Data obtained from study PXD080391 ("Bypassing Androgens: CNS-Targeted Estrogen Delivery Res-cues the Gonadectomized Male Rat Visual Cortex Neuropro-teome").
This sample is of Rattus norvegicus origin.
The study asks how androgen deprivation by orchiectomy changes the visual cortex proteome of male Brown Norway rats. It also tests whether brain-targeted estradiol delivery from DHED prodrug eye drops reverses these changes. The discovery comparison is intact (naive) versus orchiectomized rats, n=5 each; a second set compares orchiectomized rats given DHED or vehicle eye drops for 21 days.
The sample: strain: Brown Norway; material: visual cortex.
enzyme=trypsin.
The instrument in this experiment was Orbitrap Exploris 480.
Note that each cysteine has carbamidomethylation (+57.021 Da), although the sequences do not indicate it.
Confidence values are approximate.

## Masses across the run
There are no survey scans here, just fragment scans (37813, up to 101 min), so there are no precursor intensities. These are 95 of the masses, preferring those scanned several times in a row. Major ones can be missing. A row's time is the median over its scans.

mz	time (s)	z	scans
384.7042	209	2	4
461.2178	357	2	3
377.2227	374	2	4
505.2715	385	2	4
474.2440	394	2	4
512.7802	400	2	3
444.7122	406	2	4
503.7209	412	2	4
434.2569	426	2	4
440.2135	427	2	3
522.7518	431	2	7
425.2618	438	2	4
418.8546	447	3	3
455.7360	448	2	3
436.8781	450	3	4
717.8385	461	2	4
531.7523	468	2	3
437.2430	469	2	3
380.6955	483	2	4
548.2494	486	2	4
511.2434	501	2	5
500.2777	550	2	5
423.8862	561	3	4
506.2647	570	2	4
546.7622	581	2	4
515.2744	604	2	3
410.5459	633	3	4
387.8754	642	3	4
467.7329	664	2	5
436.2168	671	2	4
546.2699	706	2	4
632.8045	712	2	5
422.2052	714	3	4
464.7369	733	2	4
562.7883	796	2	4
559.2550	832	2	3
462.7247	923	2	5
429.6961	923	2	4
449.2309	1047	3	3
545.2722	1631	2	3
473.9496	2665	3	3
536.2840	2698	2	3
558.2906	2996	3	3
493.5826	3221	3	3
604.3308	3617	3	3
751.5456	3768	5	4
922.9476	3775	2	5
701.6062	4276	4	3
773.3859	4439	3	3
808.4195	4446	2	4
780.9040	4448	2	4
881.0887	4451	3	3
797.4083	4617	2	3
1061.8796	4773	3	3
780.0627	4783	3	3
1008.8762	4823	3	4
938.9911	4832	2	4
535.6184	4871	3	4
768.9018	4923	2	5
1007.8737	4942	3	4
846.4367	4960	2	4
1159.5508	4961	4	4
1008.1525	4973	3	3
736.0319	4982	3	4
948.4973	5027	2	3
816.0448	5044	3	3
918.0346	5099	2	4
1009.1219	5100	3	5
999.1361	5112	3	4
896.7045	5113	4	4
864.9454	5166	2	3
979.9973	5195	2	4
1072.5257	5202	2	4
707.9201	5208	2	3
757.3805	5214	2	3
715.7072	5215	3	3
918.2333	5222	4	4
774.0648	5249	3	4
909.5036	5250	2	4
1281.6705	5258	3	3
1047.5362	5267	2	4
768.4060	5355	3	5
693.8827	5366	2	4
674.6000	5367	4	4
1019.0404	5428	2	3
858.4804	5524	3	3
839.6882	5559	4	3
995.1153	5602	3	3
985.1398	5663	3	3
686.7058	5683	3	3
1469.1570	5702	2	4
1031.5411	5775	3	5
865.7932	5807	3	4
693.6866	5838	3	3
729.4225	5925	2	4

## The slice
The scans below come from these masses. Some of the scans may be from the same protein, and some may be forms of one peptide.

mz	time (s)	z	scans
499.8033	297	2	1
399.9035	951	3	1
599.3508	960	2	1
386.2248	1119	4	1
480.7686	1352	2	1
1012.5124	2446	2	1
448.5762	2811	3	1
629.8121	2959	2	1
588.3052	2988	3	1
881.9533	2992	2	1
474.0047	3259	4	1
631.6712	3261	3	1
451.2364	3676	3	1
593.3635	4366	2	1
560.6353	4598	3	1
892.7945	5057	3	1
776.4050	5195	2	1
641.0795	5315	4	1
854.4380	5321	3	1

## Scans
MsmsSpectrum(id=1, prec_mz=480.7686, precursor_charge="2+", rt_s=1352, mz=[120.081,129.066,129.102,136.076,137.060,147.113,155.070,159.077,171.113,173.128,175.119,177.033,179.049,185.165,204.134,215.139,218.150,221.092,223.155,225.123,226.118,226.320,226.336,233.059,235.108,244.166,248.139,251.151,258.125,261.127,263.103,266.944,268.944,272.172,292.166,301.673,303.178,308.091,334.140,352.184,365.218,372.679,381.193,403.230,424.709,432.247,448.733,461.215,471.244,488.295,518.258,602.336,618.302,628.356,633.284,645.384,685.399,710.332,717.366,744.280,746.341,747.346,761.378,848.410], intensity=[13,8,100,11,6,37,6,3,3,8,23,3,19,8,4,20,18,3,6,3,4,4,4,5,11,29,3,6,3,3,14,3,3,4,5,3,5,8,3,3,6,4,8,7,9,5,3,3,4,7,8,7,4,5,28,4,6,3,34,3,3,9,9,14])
Suggested sequence: QFLGRDPK
Probability correct: 90%
Ions assigned: 120.081: imm. F, 129.102: y1-H2O, 147.113: y1, 244.166: y2, 248.139: a2, 258.125: b2-H2O, 301.673: b5^2+, 602.336: b5, 685.399: y6, 717.366: b6
Another precursor seems to contribute: LSKDDIDR (2+), giving 175.119: y1, 403.230: y3, 518.258: y4, 633.284: y5, 761.378: y6, 848.410: y7

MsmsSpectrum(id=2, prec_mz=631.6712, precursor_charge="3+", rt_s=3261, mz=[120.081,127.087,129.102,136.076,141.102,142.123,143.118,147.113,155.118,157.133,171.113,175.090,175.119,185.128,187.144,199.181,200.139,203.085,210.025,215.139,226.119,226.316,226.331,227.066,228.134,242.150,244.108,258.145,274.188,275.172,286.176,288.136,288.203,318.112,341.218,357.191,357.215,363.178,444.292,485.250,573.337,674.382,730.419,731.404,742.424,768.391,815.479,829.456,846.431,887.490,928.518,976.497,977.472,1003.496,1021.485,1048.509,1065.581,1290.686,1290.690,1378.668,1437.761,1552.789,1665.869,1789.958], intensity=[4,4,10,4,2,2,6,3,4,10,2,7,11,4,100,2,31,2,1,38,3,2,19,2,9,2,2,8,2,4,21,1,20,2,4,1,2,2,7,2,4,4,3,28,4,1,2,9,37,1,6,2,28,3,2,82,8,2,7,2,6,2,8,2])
Suggested sequence: NILDFPQHVSPNKDIR
Probability correct: 99%
Ions assigned: 120.081: imm. F, 175.119: y1, 200.139: a2, 228.134: b2, 288.203: y2, 341.218: b3, 357.215: int KDI, 363.178: int PQH, 742.424: y6, 768.391: y13-NH3^2+, 829.456: y7, 928.518: y8, 1065.581: y9, 1290.690: y11, 1437.761: y12, 1552.789: y13, 1665.869: y14

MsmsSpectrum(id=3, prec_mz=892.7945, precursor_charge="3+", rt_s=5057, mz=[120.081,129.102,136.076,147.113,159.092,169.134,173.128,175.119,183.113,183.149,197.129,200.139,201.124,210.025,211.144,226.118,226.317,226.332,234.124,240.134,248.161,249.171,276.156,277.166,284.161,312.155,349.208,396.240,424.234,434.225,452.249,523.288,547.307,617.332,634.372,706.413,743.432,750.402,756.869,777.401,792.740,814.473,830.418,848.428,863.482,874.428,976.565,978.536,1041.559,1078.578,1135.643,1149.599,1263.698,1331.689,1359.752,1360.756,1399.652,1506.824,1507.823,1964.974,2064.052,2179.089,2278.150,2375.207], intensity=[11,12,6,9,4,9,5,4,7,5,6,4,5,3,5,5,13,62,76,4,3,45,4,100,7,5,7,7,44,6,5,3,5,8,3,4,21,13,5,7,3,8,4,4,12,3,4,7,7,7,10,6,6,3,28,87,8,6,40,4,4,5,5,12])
Suggested sequence: ISTPVDVNNRDMMLNIINSSITTK
Probability correct: 90%
Ions assigned: 129.102: y1-H2O, 147.113: y1, 173.128: a2, 183.113: b2-H2O, 201.124: b2, 248.161: y2, 284.161: b3-H2O, 349.208: y3, 750.402: y7, 863.482: y8, 976.565: y9, 1964.974: y17, 2064.052: y18, 2179.089: y19, 2278.150: y20, 2375.207: y21

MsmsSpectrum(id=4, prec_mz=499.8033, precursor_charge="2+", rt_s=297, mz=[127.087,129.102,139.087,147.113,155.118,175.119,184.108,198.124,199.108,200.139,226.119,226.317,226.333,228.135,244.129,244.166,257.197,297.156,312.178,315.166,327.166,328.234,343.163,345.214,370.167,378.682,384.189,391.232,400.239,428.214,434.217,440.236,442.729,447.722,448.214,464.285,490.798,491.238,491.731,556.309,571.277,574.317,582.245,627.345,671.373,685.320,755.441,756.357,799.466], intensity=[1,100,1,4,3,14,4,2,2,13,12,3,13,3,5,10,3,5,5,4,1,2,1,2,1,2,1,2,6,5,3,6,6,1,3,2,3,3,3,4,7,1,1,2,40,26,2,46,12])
Suggested sequence: AKKPTGATPK
Probability correct: 99%
Ions assigned: 129.102: y1-H2O, 147.113: y1, 200.139: b2, 228.135: y5-H2O^2+, 244.166: y2, 327.166: int PTGA, 328.234: b3, 345.214: y3, 391.232: y8-H2O^2+, 400.239: y8^2+, 428.214: int PTGAT, 464.285: y9^2+, 490.798: prec-H2O^2+, 556.309: y6-H2O, 574.317: y6, 671.373: y7, 755.441: b8, 799.466: y8

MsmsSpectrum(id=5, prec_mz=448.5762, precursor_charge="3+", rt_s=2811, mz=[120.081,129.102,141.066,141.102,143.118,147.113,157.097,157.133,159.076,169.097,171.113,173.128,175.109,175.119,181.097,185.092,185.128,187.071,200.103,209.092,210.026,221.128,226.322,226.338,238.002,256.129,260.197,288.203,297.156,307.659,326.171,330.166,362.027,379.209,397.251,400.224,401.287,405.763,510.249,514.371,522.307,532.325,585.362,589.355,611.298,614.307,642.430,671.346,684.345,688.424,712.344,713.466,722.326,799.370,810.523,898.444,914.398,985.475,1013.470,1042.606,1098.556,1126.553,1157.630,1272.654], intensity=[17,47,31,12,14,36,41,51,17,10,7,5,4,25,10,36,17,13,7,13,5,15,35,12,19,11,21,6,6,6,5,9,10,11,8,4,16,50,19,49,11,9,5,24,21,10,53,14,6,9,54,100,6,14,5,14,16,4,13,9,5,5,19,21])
Suggested sequence: not identified
Seems to contain ions of: SPAQILLR (2+), giving 175.119: y1, 185.092: b2, 256.129: b3, 288.203: y2, 401.287: y3, 514.371: y4, 642.430: y5, 713.466: y6, 810.523: y7

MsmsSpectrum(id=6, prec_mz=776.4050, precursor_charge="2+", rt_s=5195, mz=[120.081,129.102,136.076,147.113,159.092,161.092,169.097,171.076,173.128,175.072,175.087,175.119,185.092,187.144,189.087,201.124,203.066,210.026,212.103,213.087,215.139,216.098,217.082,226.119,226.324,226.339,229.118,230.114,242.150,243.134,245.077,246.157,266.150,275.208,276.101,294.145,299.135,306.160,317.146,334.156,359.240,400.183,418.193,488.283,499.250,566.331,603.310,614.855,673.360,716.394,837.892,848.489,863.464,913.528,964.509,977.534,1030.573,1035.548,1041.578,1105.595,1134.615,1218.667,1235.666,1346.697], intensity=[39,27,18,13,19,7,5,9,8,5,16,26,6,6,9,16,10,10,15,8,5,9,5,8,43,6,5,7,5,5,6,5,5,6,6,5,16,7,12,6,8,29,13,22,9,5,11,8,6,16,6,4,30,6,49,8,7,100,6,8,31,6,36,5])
Suggested sequence: TSQTVATFLDELAR
Probability correct: 99%
Ions assigned: 120.081: imm. F, 161.092: a2, 171.076: b2-H2O, 173.128: int TV-CO, 175.119: y1, 189.087: b2, 201.124: int TV, 212.103: int QT-H2O, 215.139: int EL-CO, 216.098: int SQ, 217.082: int DE-CO, 229.118: int LD, 230.114: int QT, 243.134: int EL, 245.077: int DE, 246.157: y2, 299.135: b3-H2O, 317.146: b3, 359.240: y3, 400.183: b4-H2O, 418.193: b4, 488.283: y4, 499.250: b5-H2O, 603.310: y5, 673.360: y12-H2O^2+, 716.394: y6, 863.464: y7, 964.509: y8, 1035.548: y9, 1134.615: y10, 1235.666: y11, 1346.697: y12-NH3

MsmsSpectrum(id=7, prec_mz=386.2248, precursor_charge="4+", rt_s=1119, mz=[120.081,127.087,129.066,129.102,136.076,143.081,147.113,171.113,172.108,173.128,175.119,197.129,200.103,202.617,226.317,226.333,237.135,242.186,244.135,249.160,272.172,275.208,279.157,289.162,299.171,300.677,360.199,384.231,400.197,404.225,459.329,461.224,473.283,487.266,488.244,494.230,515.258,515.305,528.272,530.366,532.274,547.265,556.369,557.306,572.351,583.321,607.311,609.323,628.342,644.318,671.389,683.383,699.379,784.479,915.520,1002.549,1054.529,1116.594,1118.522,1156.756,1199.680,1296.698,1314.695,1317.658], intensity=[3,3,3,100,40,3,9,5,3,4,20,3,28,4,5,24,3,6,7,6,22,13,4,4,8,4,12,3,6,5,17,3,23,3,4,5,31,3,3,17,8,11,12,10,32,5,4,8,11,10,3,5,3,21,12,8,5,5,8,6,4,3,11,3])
Suggested sequence: SLGEIPIVESEIKK
Probability correct: 65%
Ions assigned: 129.102: y1-H2O, 147.113: y1, 173.128: a2, 275.208: y2, 473.283: y8^2+, 671.389: y12^2+
Another precursor seems to contribute: AQVLAGGR (2+), giving 175.119: y1, 200.103: b2, 289.162: y3, 299.171: b3, 360.199: y4, 572.351: y6

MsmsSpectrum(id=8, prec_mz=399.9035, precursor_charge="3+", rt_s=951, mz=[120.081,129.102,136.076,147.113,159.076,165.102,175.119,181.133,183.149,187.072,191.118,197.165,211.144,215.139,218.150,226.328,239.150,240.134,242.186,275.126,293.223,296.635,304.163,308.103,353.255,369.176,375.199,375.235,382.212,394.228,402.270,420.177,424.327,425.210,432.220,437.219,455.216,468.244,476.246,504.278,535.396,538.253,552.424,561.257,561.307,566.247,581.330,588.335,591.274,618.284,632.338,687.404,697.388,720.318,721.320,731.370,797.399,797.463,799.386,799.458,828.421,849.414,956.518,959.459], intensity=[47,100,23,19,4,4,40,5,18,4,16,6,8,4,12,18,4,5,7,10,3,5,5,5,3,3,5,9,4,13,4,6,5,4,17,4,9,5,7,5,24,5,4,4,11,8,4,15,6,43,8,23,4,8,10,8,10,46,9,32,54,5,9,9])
Suggested sequence: KLKPLGEQER
Probability correct: 99%
Ions assigned: 175.119: y1, 242.186: b2, 304.163: y2, 353.255: b3-NH3, 375.235: b7-NH3^2+, 394.228: prec-NH3^3+, 432.220: y3, 561.257: y4, 618.284: y5, 731.370: y6, 828.421: y7, 956.518: y8
Another precursor seems to contribute: AFQKEDTAER (3+), giving 375.199: y3, 476.246: y4, 591.274: y5, 720.318: y6

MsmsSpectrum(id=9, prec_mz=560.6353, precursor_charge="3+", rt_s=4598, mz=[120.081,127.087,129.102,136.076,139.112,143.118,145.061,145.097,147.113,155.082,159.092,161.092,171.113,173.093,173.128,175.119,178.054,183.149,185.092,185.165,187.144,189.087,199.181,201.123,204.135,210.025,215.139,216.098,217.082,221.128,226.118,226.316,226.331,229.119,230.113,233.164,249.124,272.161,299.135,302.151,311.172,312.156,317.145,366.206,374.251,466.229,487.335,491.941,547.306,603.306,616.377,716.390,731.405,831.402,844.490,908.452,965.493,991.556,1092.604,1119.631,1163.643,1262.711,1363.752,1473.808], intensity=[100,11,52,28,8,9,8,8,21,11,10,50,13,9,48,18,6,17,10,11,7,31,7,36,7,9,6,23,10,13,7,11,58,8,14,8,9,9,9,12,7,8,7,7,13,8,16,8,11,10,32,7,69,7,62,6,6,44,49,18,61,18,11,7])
Relative to scan 6, this peptide measures about 128.09 Da heavier. The peaks in common include scan 6's b2 and b3. Shifted by that mass: scan 6's y2 to 374.251 (y3 here), y3 to 487.335 (y4 here), y4 to 616.377 (y5 here), y5 to 731.405 (y6 here), y6 to 844.490 (y7 here).
Suggested sequence: TSQTVATFLDELARK
Probability correct: 99%
Ions assigned: 120.081: imm. F, 129.102: y1-H2O, 143.118: int VA-CO, 145.097: int AT-CO, 147.113: y1, 155.082: int AT-H2O, 161.092: a2, 171.113: int VA, 173.093: int AT, 173.128: int TV-CO, 189.087: b2, 201.123: int TV, 216.098: int SQ, 221.128: int TF-CO, 229.119: int LD, 230.113: int QT, 249.124: int TF, 272.161: int TVA, 299.135: b3-H2O, 317.145: b3, 366.206: y6^2+, 374.251: y3, 487.335: y4, 616.377: y5, 731.405: y6, 844.490: y7, 991.556: y8, 1092.604: y9, 1163.643: y10, 1262.711: y11, 1363.752: y12, 1473.808: y13-H2O

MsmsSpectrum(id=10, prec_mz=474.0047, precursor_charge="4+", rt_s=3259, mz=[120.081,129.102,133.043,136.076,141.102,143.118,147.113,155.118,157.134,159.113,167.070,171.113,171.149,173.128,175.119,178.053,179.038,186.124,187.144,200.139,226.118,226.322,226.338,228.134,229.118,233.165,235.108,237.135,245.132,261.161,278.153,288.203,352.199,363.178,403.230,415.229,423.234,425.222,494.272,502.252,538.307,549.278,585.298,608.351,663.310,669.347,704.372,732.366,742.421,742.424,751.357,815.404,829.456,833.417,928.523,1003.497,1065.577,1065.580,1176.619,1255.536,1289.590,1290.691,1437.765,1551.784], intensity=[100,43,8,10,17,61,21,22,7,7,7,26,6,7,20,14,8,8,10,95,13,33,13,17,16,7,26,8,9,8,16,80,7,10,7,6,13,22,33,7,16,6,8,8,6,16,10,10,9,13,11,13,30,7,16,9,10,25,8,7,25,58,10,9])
Same neutral mass as scan 2, in a different charge state and at about the same time. Recurring here: scan 2's y1, y2, y6, y7, y8, y9, y11 and y12.
Suggested sequence: NILDFPQHVSPNKDIR
Probability correct: 99%
Ions assigned: 120.081: imm. F, 175.119: y1, 200.139: a2, 226.118: int PQ, 228.134: b2, 229.118: int LD, 237.135: int HV, 288.203: y2, 363.178: int PQH, 403.230: y3, 415.229: y7^2+, 549.278: int PQHVS, 585.298: b5-H2O, 742.421: y6, 829.456: y7, 928.523: y8, 1065.580: y9, 1176.619: y10-NH3, 1290.691: y11, 1437.765: y12

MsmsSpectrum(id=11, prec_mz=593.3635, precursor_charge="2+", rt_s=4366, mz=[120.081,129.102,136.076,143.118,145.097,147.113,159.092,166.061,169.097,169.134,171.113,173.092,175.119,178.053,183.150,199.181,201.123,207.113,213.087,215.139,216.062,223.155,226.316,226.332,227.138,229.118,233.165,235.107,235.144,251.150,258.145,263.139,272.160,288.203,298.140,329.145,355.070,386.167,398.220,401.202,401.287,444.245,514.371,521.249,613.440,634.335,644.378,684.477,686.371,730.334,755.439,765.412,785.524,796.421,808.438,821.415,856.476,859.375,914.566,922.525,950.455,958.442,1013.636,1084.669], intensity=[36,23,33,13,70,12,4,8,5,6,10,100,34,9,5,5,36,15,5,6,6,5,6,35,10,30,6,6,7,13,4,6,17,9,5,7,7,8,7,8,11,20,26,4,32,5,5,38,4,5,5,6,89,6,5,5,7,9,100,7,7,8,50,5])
Suggested sequence: TAVETAVLLLR
Probability correct: 99%
Ions assigned: 143.118: int AV-CO, 145.097: a2, 171.113: int AV, 173.092: b2, 175.119: y1, 201.123: int VE-CO, 229.118: int VE, 272.160: b3, 288.203: y2, 401.202: b4, 401.287: y3, 514.371: y4, 613.440: y5, 684.477: y6, 785.524: y7, 914.566: y8, 1013.636: y9, 1084.669: y10

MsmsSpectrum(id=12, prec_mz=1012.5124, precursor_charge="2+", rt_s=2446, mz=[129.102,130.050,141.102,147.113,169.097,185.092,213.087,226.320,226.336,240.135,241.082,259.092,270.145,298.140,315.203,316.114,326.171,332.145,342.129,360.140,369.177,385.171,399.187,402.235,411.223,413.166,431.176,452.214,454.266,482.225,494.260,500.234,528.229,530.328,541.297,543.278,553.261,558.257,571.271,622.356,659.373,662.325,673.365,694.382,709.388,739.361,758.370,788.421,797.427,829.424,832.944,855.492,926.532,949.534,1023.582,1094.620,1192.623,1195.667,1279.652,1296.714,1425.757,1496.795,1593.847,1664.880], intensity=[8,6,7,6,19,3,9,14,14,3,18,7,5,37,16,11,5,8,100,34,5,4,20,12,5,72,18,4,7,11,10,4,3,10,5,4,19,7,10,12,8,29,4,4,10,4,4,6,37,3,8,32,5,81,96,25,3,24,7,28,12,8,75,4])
Suggested sequence: [+42.0106]-SETAPAETTAPAPVEKSPAK
Probability correct: 99%
Ions assigned: 129.102: y1-H2O, 130.050: b1, 141.102: int AP-CO, 147.113: y1, 169.097: int AP, 185.092: int SP, 240.135: int APA, 241.082: b2-H2O, 259.092: b2, 270.145: int TAP, 298.140: int PAE, 315.203: y3, 326.171: int PVE, 332.145: a3, 342.129: b3-H2O, 360.140: b3, 369.177: int APAE, 399.187: int ETAP, 402.235: y4, 413.166: b4-H2O, 431.176: b4, 454.266: int PVEK, 494.260: int PAPVE, 500.234: a5, 528.229: b5, 530.328: y5, 541.297: int PVEKS, 571.271: int PAETTA, 622.356: int PAPVEK, 659.373: y6, 788.421: y16-H2O^2+, 797.427: y16^2+, 832.944: y17^2+, 855.492: y8, 926.532: y9, 1023.582: y10, 1094.620: y11, 1195.667: y12, 1296.714: y13, 1425.757: y14, 1496.795: y15, 1593.847: y16, 1664.880: y17

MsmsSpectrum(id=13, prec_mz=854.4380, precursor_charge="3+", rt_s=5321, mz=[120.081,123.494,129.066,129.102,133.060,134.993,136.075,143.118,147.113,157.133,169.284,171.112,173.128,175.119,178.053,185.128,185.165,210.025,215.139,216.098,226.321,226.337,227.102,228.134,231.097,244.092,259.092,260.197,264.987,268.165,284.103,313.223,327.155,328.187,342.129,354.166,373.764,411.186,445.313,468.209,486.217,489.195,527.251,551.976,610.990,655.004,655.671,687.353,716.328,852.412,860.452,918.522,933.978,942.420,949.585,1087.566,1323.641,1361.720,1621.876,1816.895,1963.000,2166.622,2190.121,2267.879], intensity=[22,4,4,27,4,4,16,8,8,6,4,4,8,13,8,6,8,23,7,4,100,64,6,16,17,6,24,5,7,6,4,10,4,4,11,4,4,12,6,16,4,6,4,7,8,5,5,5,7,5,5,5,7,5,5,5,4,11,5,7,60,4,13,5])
Suggested sequence: EELGGLPEDFLNSLEKTEDGKLK
Probability correct: 90%
Ions assigned: 120.081: imm. F, 129.102: y1-H2O, 147.113: y1, 228.134: int LGG, 231.097: a2, 259.092: b2, 260.197: y2, 268.165: int GLP, 342.129: int PED, 354.166: b3-H2O, 411.186: b4-H2O, 445.313: y4, 468.209: b5-H2O, 486.217: b5, 489.195: int PEDF, 716.328: int PEDFLN, 860.452: y15-NH3^2+, 918.522: y8, 1361.720: y12, 1621.876: y14, 1963.000: y17, 2190.121: y20

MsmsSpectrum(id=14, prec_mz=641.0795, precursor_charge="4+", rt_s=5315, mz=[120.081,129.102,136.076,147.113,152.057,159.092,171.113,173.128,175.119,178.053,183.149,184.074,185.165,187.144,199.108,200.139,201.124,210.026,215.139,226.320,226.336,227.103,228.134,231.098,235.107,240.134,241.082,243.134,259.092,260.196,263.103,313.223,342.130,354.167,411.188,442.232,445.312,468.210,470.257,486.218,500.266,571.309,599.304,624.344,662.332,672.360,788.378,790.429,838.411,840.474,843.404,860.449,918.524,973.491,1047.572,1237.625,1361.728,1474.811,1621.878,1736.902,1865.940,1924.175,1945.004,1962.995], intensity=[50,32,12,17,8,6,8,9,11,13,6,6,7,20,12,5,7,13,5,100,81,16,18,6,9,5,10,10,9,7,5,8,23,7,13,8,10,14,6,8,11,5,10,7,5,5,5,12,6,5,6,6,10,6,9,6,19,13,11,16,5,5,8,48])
Same neutral mass as scan 13, at another charge and at about the same time. Recurring here: scan 13's b5, y1, y2, y4, y8, y12, y14 and y17.
Suggested sequence: EELGGLPEDFLNSLEKTEDGKLK
Probability correct: 99%
Ions assigned: 120.081: imm. F, 129.102: y1-H2O, 147.113: y1, 228.134: int LGG, 231.098: a2, 241.082: b2-H2O, 259.092: b2, 260.196: y2, 342.130: int PED, 354.167: b3-H2O, 411.188: b4-H2O, 445.312: y4, 468.210: b5-H2O, 486.218: b5, 571.309: a6, 599.304: b6, 624.344: y11^2+, 672.360: y6-NH3, 790.429: y7, 860.449: y15-NH3^2+, 918.524: y8, 973.491: y17-NH3^2+, 1047.572: y9, 1361.728: y12, 1474.811: y13, 1621.878: y14, 1736.902: y15, 1865.940: y16, 1945.004: y17-H2O, 1962.995: y17

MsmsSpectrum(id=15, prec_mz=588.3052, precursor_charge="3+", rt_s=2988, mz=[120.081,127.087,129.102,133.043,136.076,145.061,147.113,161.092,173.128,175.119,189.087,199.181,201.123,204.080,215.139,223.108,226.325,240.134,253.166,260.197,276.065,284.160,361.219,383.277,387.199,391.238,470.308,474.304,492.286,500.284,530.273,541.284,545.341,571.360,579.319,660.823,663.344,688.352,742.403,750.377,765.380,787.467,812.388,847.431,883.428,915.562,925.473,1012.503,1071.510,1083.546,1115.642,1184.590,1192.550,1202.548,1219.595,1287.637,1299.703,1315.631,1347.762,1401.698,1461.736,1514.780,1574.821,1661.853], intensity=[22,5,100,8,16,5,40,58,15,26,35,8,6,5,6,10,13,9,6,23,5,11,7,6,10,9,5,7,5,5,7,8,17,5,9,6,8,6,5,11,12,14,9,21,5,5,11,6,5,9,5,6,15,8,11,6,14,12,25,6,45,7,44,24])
Suggested sequence: TSILRPGGSEDASTMLK
Probability correct: 99%
Ions assigned: 129.102: y1-H2O, 147.113: y1, 161.092: a2, 189.087: b2, 260.197: y2, 284.160: b3-H2O, 383.277: int ILR, 391.238: y3, 470.308: int SILR, 492.286: y4, 571.360: b5, 579.319: y5, 765.380: y7, 1184.590: b12, 1192.550: y12, 1461.736: y14, 1574.821: y15, 1661.853: y16
Another precursor seems to contribute: CKQLICDPSYIPDR (3+), giving 175.119: y1, 387.199: y3, 500.284: y4, 530.273: b4, 663.344: y5, 750.377: y6, 847.431: y7

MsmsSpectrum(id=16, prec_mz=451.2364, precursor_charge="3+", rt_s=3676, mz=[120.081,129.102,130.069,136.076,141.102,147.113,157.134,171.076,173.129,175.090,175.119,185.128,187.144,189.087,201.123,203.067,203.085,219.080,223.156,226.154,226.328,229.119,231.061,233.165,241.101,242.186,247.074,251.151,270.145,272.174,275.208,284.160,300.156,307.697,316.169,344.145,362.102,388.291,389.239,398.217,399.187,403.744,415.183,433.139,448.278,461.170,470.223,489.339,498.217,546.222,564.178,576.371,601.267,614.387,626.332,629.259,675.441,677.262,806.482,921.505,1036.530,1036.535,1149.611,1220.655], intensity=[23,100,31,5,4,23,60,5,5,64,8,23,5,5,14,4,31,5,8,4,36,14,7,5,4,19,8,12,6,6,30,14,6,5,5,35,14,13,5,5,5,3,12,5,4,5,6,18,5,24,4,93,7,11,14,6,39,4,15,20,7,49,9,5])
Suggested sequence: MALDDMVSTLKK
Probability correct: 99%
Ions assigned: 129.102: y1-H2O, 147.113: y1, 157.134: int AL-CO, 171.076: int ST-H2O, 175.090: a2, 185.128: int AL, 189.087: int ST, 201.123: int LD-CO, 203.067: int DD-CO, 203.085: b2, 219.080: int DM-CO, 229.119: int LD, 231.061: int DD, 242.186: int LK, 247.074: int DM, 275.208: y2, 300.156: int ALD, 316.169: b3, 344.145: int LDD, 362.102: int DDM, 388.291: y3, 403.744: y7^2+, 415.183: int ALDD, 461.170: int DDMV, 489.339: y4, 546.222: b5, 576.371: y5, 675.441: y6, 677.262: b6, 806.482: y7, 921.505: y8, 1036.535: y9, 1149.611: y10, 1220.655: y11

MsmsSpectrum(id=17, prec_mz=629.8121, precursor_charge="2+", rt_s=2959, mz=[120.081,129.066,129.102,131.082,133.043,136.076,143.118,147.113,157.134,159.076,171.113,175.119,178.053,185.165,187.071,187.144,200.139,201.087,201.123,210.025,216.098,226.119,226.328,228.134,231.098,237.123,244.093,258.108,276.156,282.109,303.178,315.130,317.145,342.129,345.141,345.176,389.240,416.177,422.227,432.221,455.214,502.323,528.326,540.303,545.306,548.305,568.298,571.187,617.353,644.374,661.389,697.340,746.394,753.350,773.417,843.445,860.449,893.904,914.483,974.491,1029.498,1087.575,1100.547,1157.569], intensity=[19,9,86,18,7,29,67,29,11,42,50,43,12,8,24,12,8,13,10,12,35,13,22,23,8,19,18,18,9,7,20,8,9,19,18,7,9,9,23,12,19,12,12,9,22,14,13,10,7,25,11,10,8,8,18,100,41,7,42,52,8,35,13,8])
Suggested sequence: TGGEAPEDLLEK
Probability correct: 99%
Ions assigned: 129.102: y1-H2O, 131.082: a2, 147.113: y1, 159.076: b2, 216.098: b3, 244.093: int GGE, 258.108: int GEA, 276.156: y2, 315.130: int GGEA, 317.145: a4, 342.129: int PED, 345.141: b4, 389.240: y3, 416.177: b5, 422.227: y7^2+, 455.214: int PEDL, 502.323: y4, 568.298: int PEDLL, 617.353: y5, 697.340: int PEDLLE, 746.394: y6, 843.445: y7, 914.483: y8, 1100.547: y10, 1157.569: y11

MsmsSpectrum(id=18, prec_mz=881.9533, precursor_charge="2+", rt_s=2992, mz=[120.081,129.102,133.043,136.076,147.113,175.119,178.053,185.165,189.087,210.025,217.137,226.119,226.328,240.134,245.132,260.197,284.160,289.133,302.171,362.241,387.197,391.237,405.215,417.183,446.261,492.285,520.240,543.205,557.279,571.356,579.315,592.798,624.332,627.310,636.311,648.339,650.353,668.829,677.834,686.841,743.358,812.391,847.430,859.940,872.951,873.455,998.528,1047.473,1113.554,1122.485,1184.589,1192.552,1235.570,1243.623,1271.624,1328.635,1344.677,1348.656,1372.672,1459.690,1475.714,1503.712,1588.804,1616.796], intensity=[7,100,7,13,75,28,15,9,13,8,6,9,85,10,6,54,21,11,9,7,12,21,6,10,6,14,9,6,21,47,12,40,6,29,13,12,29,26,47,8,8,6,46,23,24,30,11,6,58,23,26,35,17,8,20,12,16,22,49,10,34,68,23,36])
The same neutral mass as scan 15, in a different charge state and at about the same time. The peaks in common include scan 15's b5, b12, y1, y2, y3, y4, y5 and y12.
Suggested sequence: TSILRPGGSEDASTMLK
Probability correct: 99%
Ions assigned: 129.102: y1-H2O, 147.113: y1, 189.087: b2, 217.137: int ML-CO, 245.132: int ML, 260.197: y2, 284.160: b3-H2O, 302.171: b3, 391.237: y3, 492.285: y4, 543.205: int PGGSED, 557.279: b11^2+, 571.356: b5, 579.315: y5, 592.798: b12^2+, 627.310: b13-H2O^2+, 636.311: b13^2+, 650.353: y6, 677.834: b14-H2O^2+, 686.841: b14^2+, 743.358: b15-H2O^2+, 872.951: prec-H2O^2+, 873.455: prec-H2O^2+ iso1, 998.528: b10, 1113.554: b11, 1184.589: b12, 1192.552: y12, 1243.623: a13, 1271.624: b13, 1344.677: a14, 1348.656: y13, 1372.672: b14, 1475.714: a15, 1503.712: b15, 1588.804: a16, 1616.796: b16
Another precursor seems to contribute: CKQLICDPSYIPDR (2+), giving 175.119: y1, 289.133: b2, 387.197: y3, 847.430: y7, 1122.485: y9, 1235.570: y10

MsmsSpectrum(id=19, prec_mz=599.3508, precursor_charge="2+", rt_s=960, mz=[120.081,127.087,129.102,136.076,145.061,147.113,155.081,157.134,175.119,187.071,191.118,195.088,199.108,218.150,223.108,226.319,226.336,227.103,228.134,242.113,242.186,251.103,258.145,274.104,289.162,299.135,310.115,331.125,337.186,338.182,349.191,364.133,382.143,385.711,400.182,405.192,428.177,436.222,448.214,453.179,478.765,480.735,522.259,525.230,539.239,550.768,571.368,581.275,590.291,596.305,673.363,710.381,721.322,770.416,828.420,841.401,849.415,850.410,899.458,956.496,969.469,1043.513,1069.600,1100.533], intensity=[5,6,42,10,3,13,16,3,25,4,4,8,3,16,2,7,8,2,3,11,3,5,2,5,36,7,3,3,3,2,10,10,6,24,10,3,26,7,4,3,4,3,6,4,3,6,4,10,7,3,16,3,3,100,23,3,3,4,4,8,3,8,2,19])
The same neutral mass as scan 8, at another charge and at about the same time. Recurring here: scan 8's b2, y1 and y7.
Suggested sequence: KLKPLGEQER
Probability correct: 90%
Ions assigned: 175.119: y1, 242.186: b2, 478.765: y8^2+, 828.420: y7, 1069.600: y9

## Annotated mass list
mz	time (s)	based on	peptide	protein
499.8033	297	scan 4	AKKPTGATPK	H1-5
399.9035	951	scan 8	KLKPLGEQER	Thop1
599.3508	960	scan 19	KLKPLGEQER	Thop1
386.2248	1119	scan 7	SLGEIPIVESEIKK (uncertain)	Copb1, if the peptide is right
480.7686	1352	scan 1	QFLGRDPK	Thop1
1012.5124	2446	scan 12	[+42.0106]-SETAPAETTAPAPVEKSPAK	H1-5
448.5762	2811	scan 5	not assigned	-
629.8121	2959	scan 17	TGGEAPEDLLEK	Thop1
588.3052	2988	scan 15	TSILRPGGSEDASTMLK	Thop1
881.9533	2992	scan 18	TSILRPGGSEDASTMLK	Thop1
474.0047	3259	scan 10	NILDFPQHVSPNKDIR	Thop1
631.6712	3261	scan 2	NILDFPQHVSPNKDIR	Thop1
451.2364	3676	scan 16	MALDDMVSTLKK	Cct3
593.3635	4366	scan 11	TAVETAVLLLR	Cct3
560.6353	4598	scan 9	TSQTVATFLDELARK	Thop1
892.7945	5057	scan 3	ISTPVDVNNRDMMLNIINSSITTK	Cct3
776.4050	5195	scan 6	TSQTVATFLDELAR	Thop1
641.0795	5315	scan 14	EELGGLPEDFLNSLEKTEDGKLK	Thop1
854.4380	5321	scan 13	EELGGLPEDFLNSLEKTEDGKLK	Thop1

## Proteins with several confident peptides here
- Scans 1, 2, 6, 8, 9, 10, 13, 14, 15, 17, 18 and 19: 8 peptides of Thimet oligopeptidase (Thop1, P24155). These scans cover residues 80-95, 194-216, 287-310, 527-538 and 643-667 of its 687 residues.
- Scans 3, 11 and 16: 3 peptides of T-complex protein 1 subunit gamma (Cct3, Q6P502). These scans cover residues 128-163 and 508-518 of its 545 residues.
- Scans 4 and 12: 2 peptides of Histone H1.5 (H1-5, D3ZBN0). These scans cover residues 2-21 and 127-136 of its 222 residues.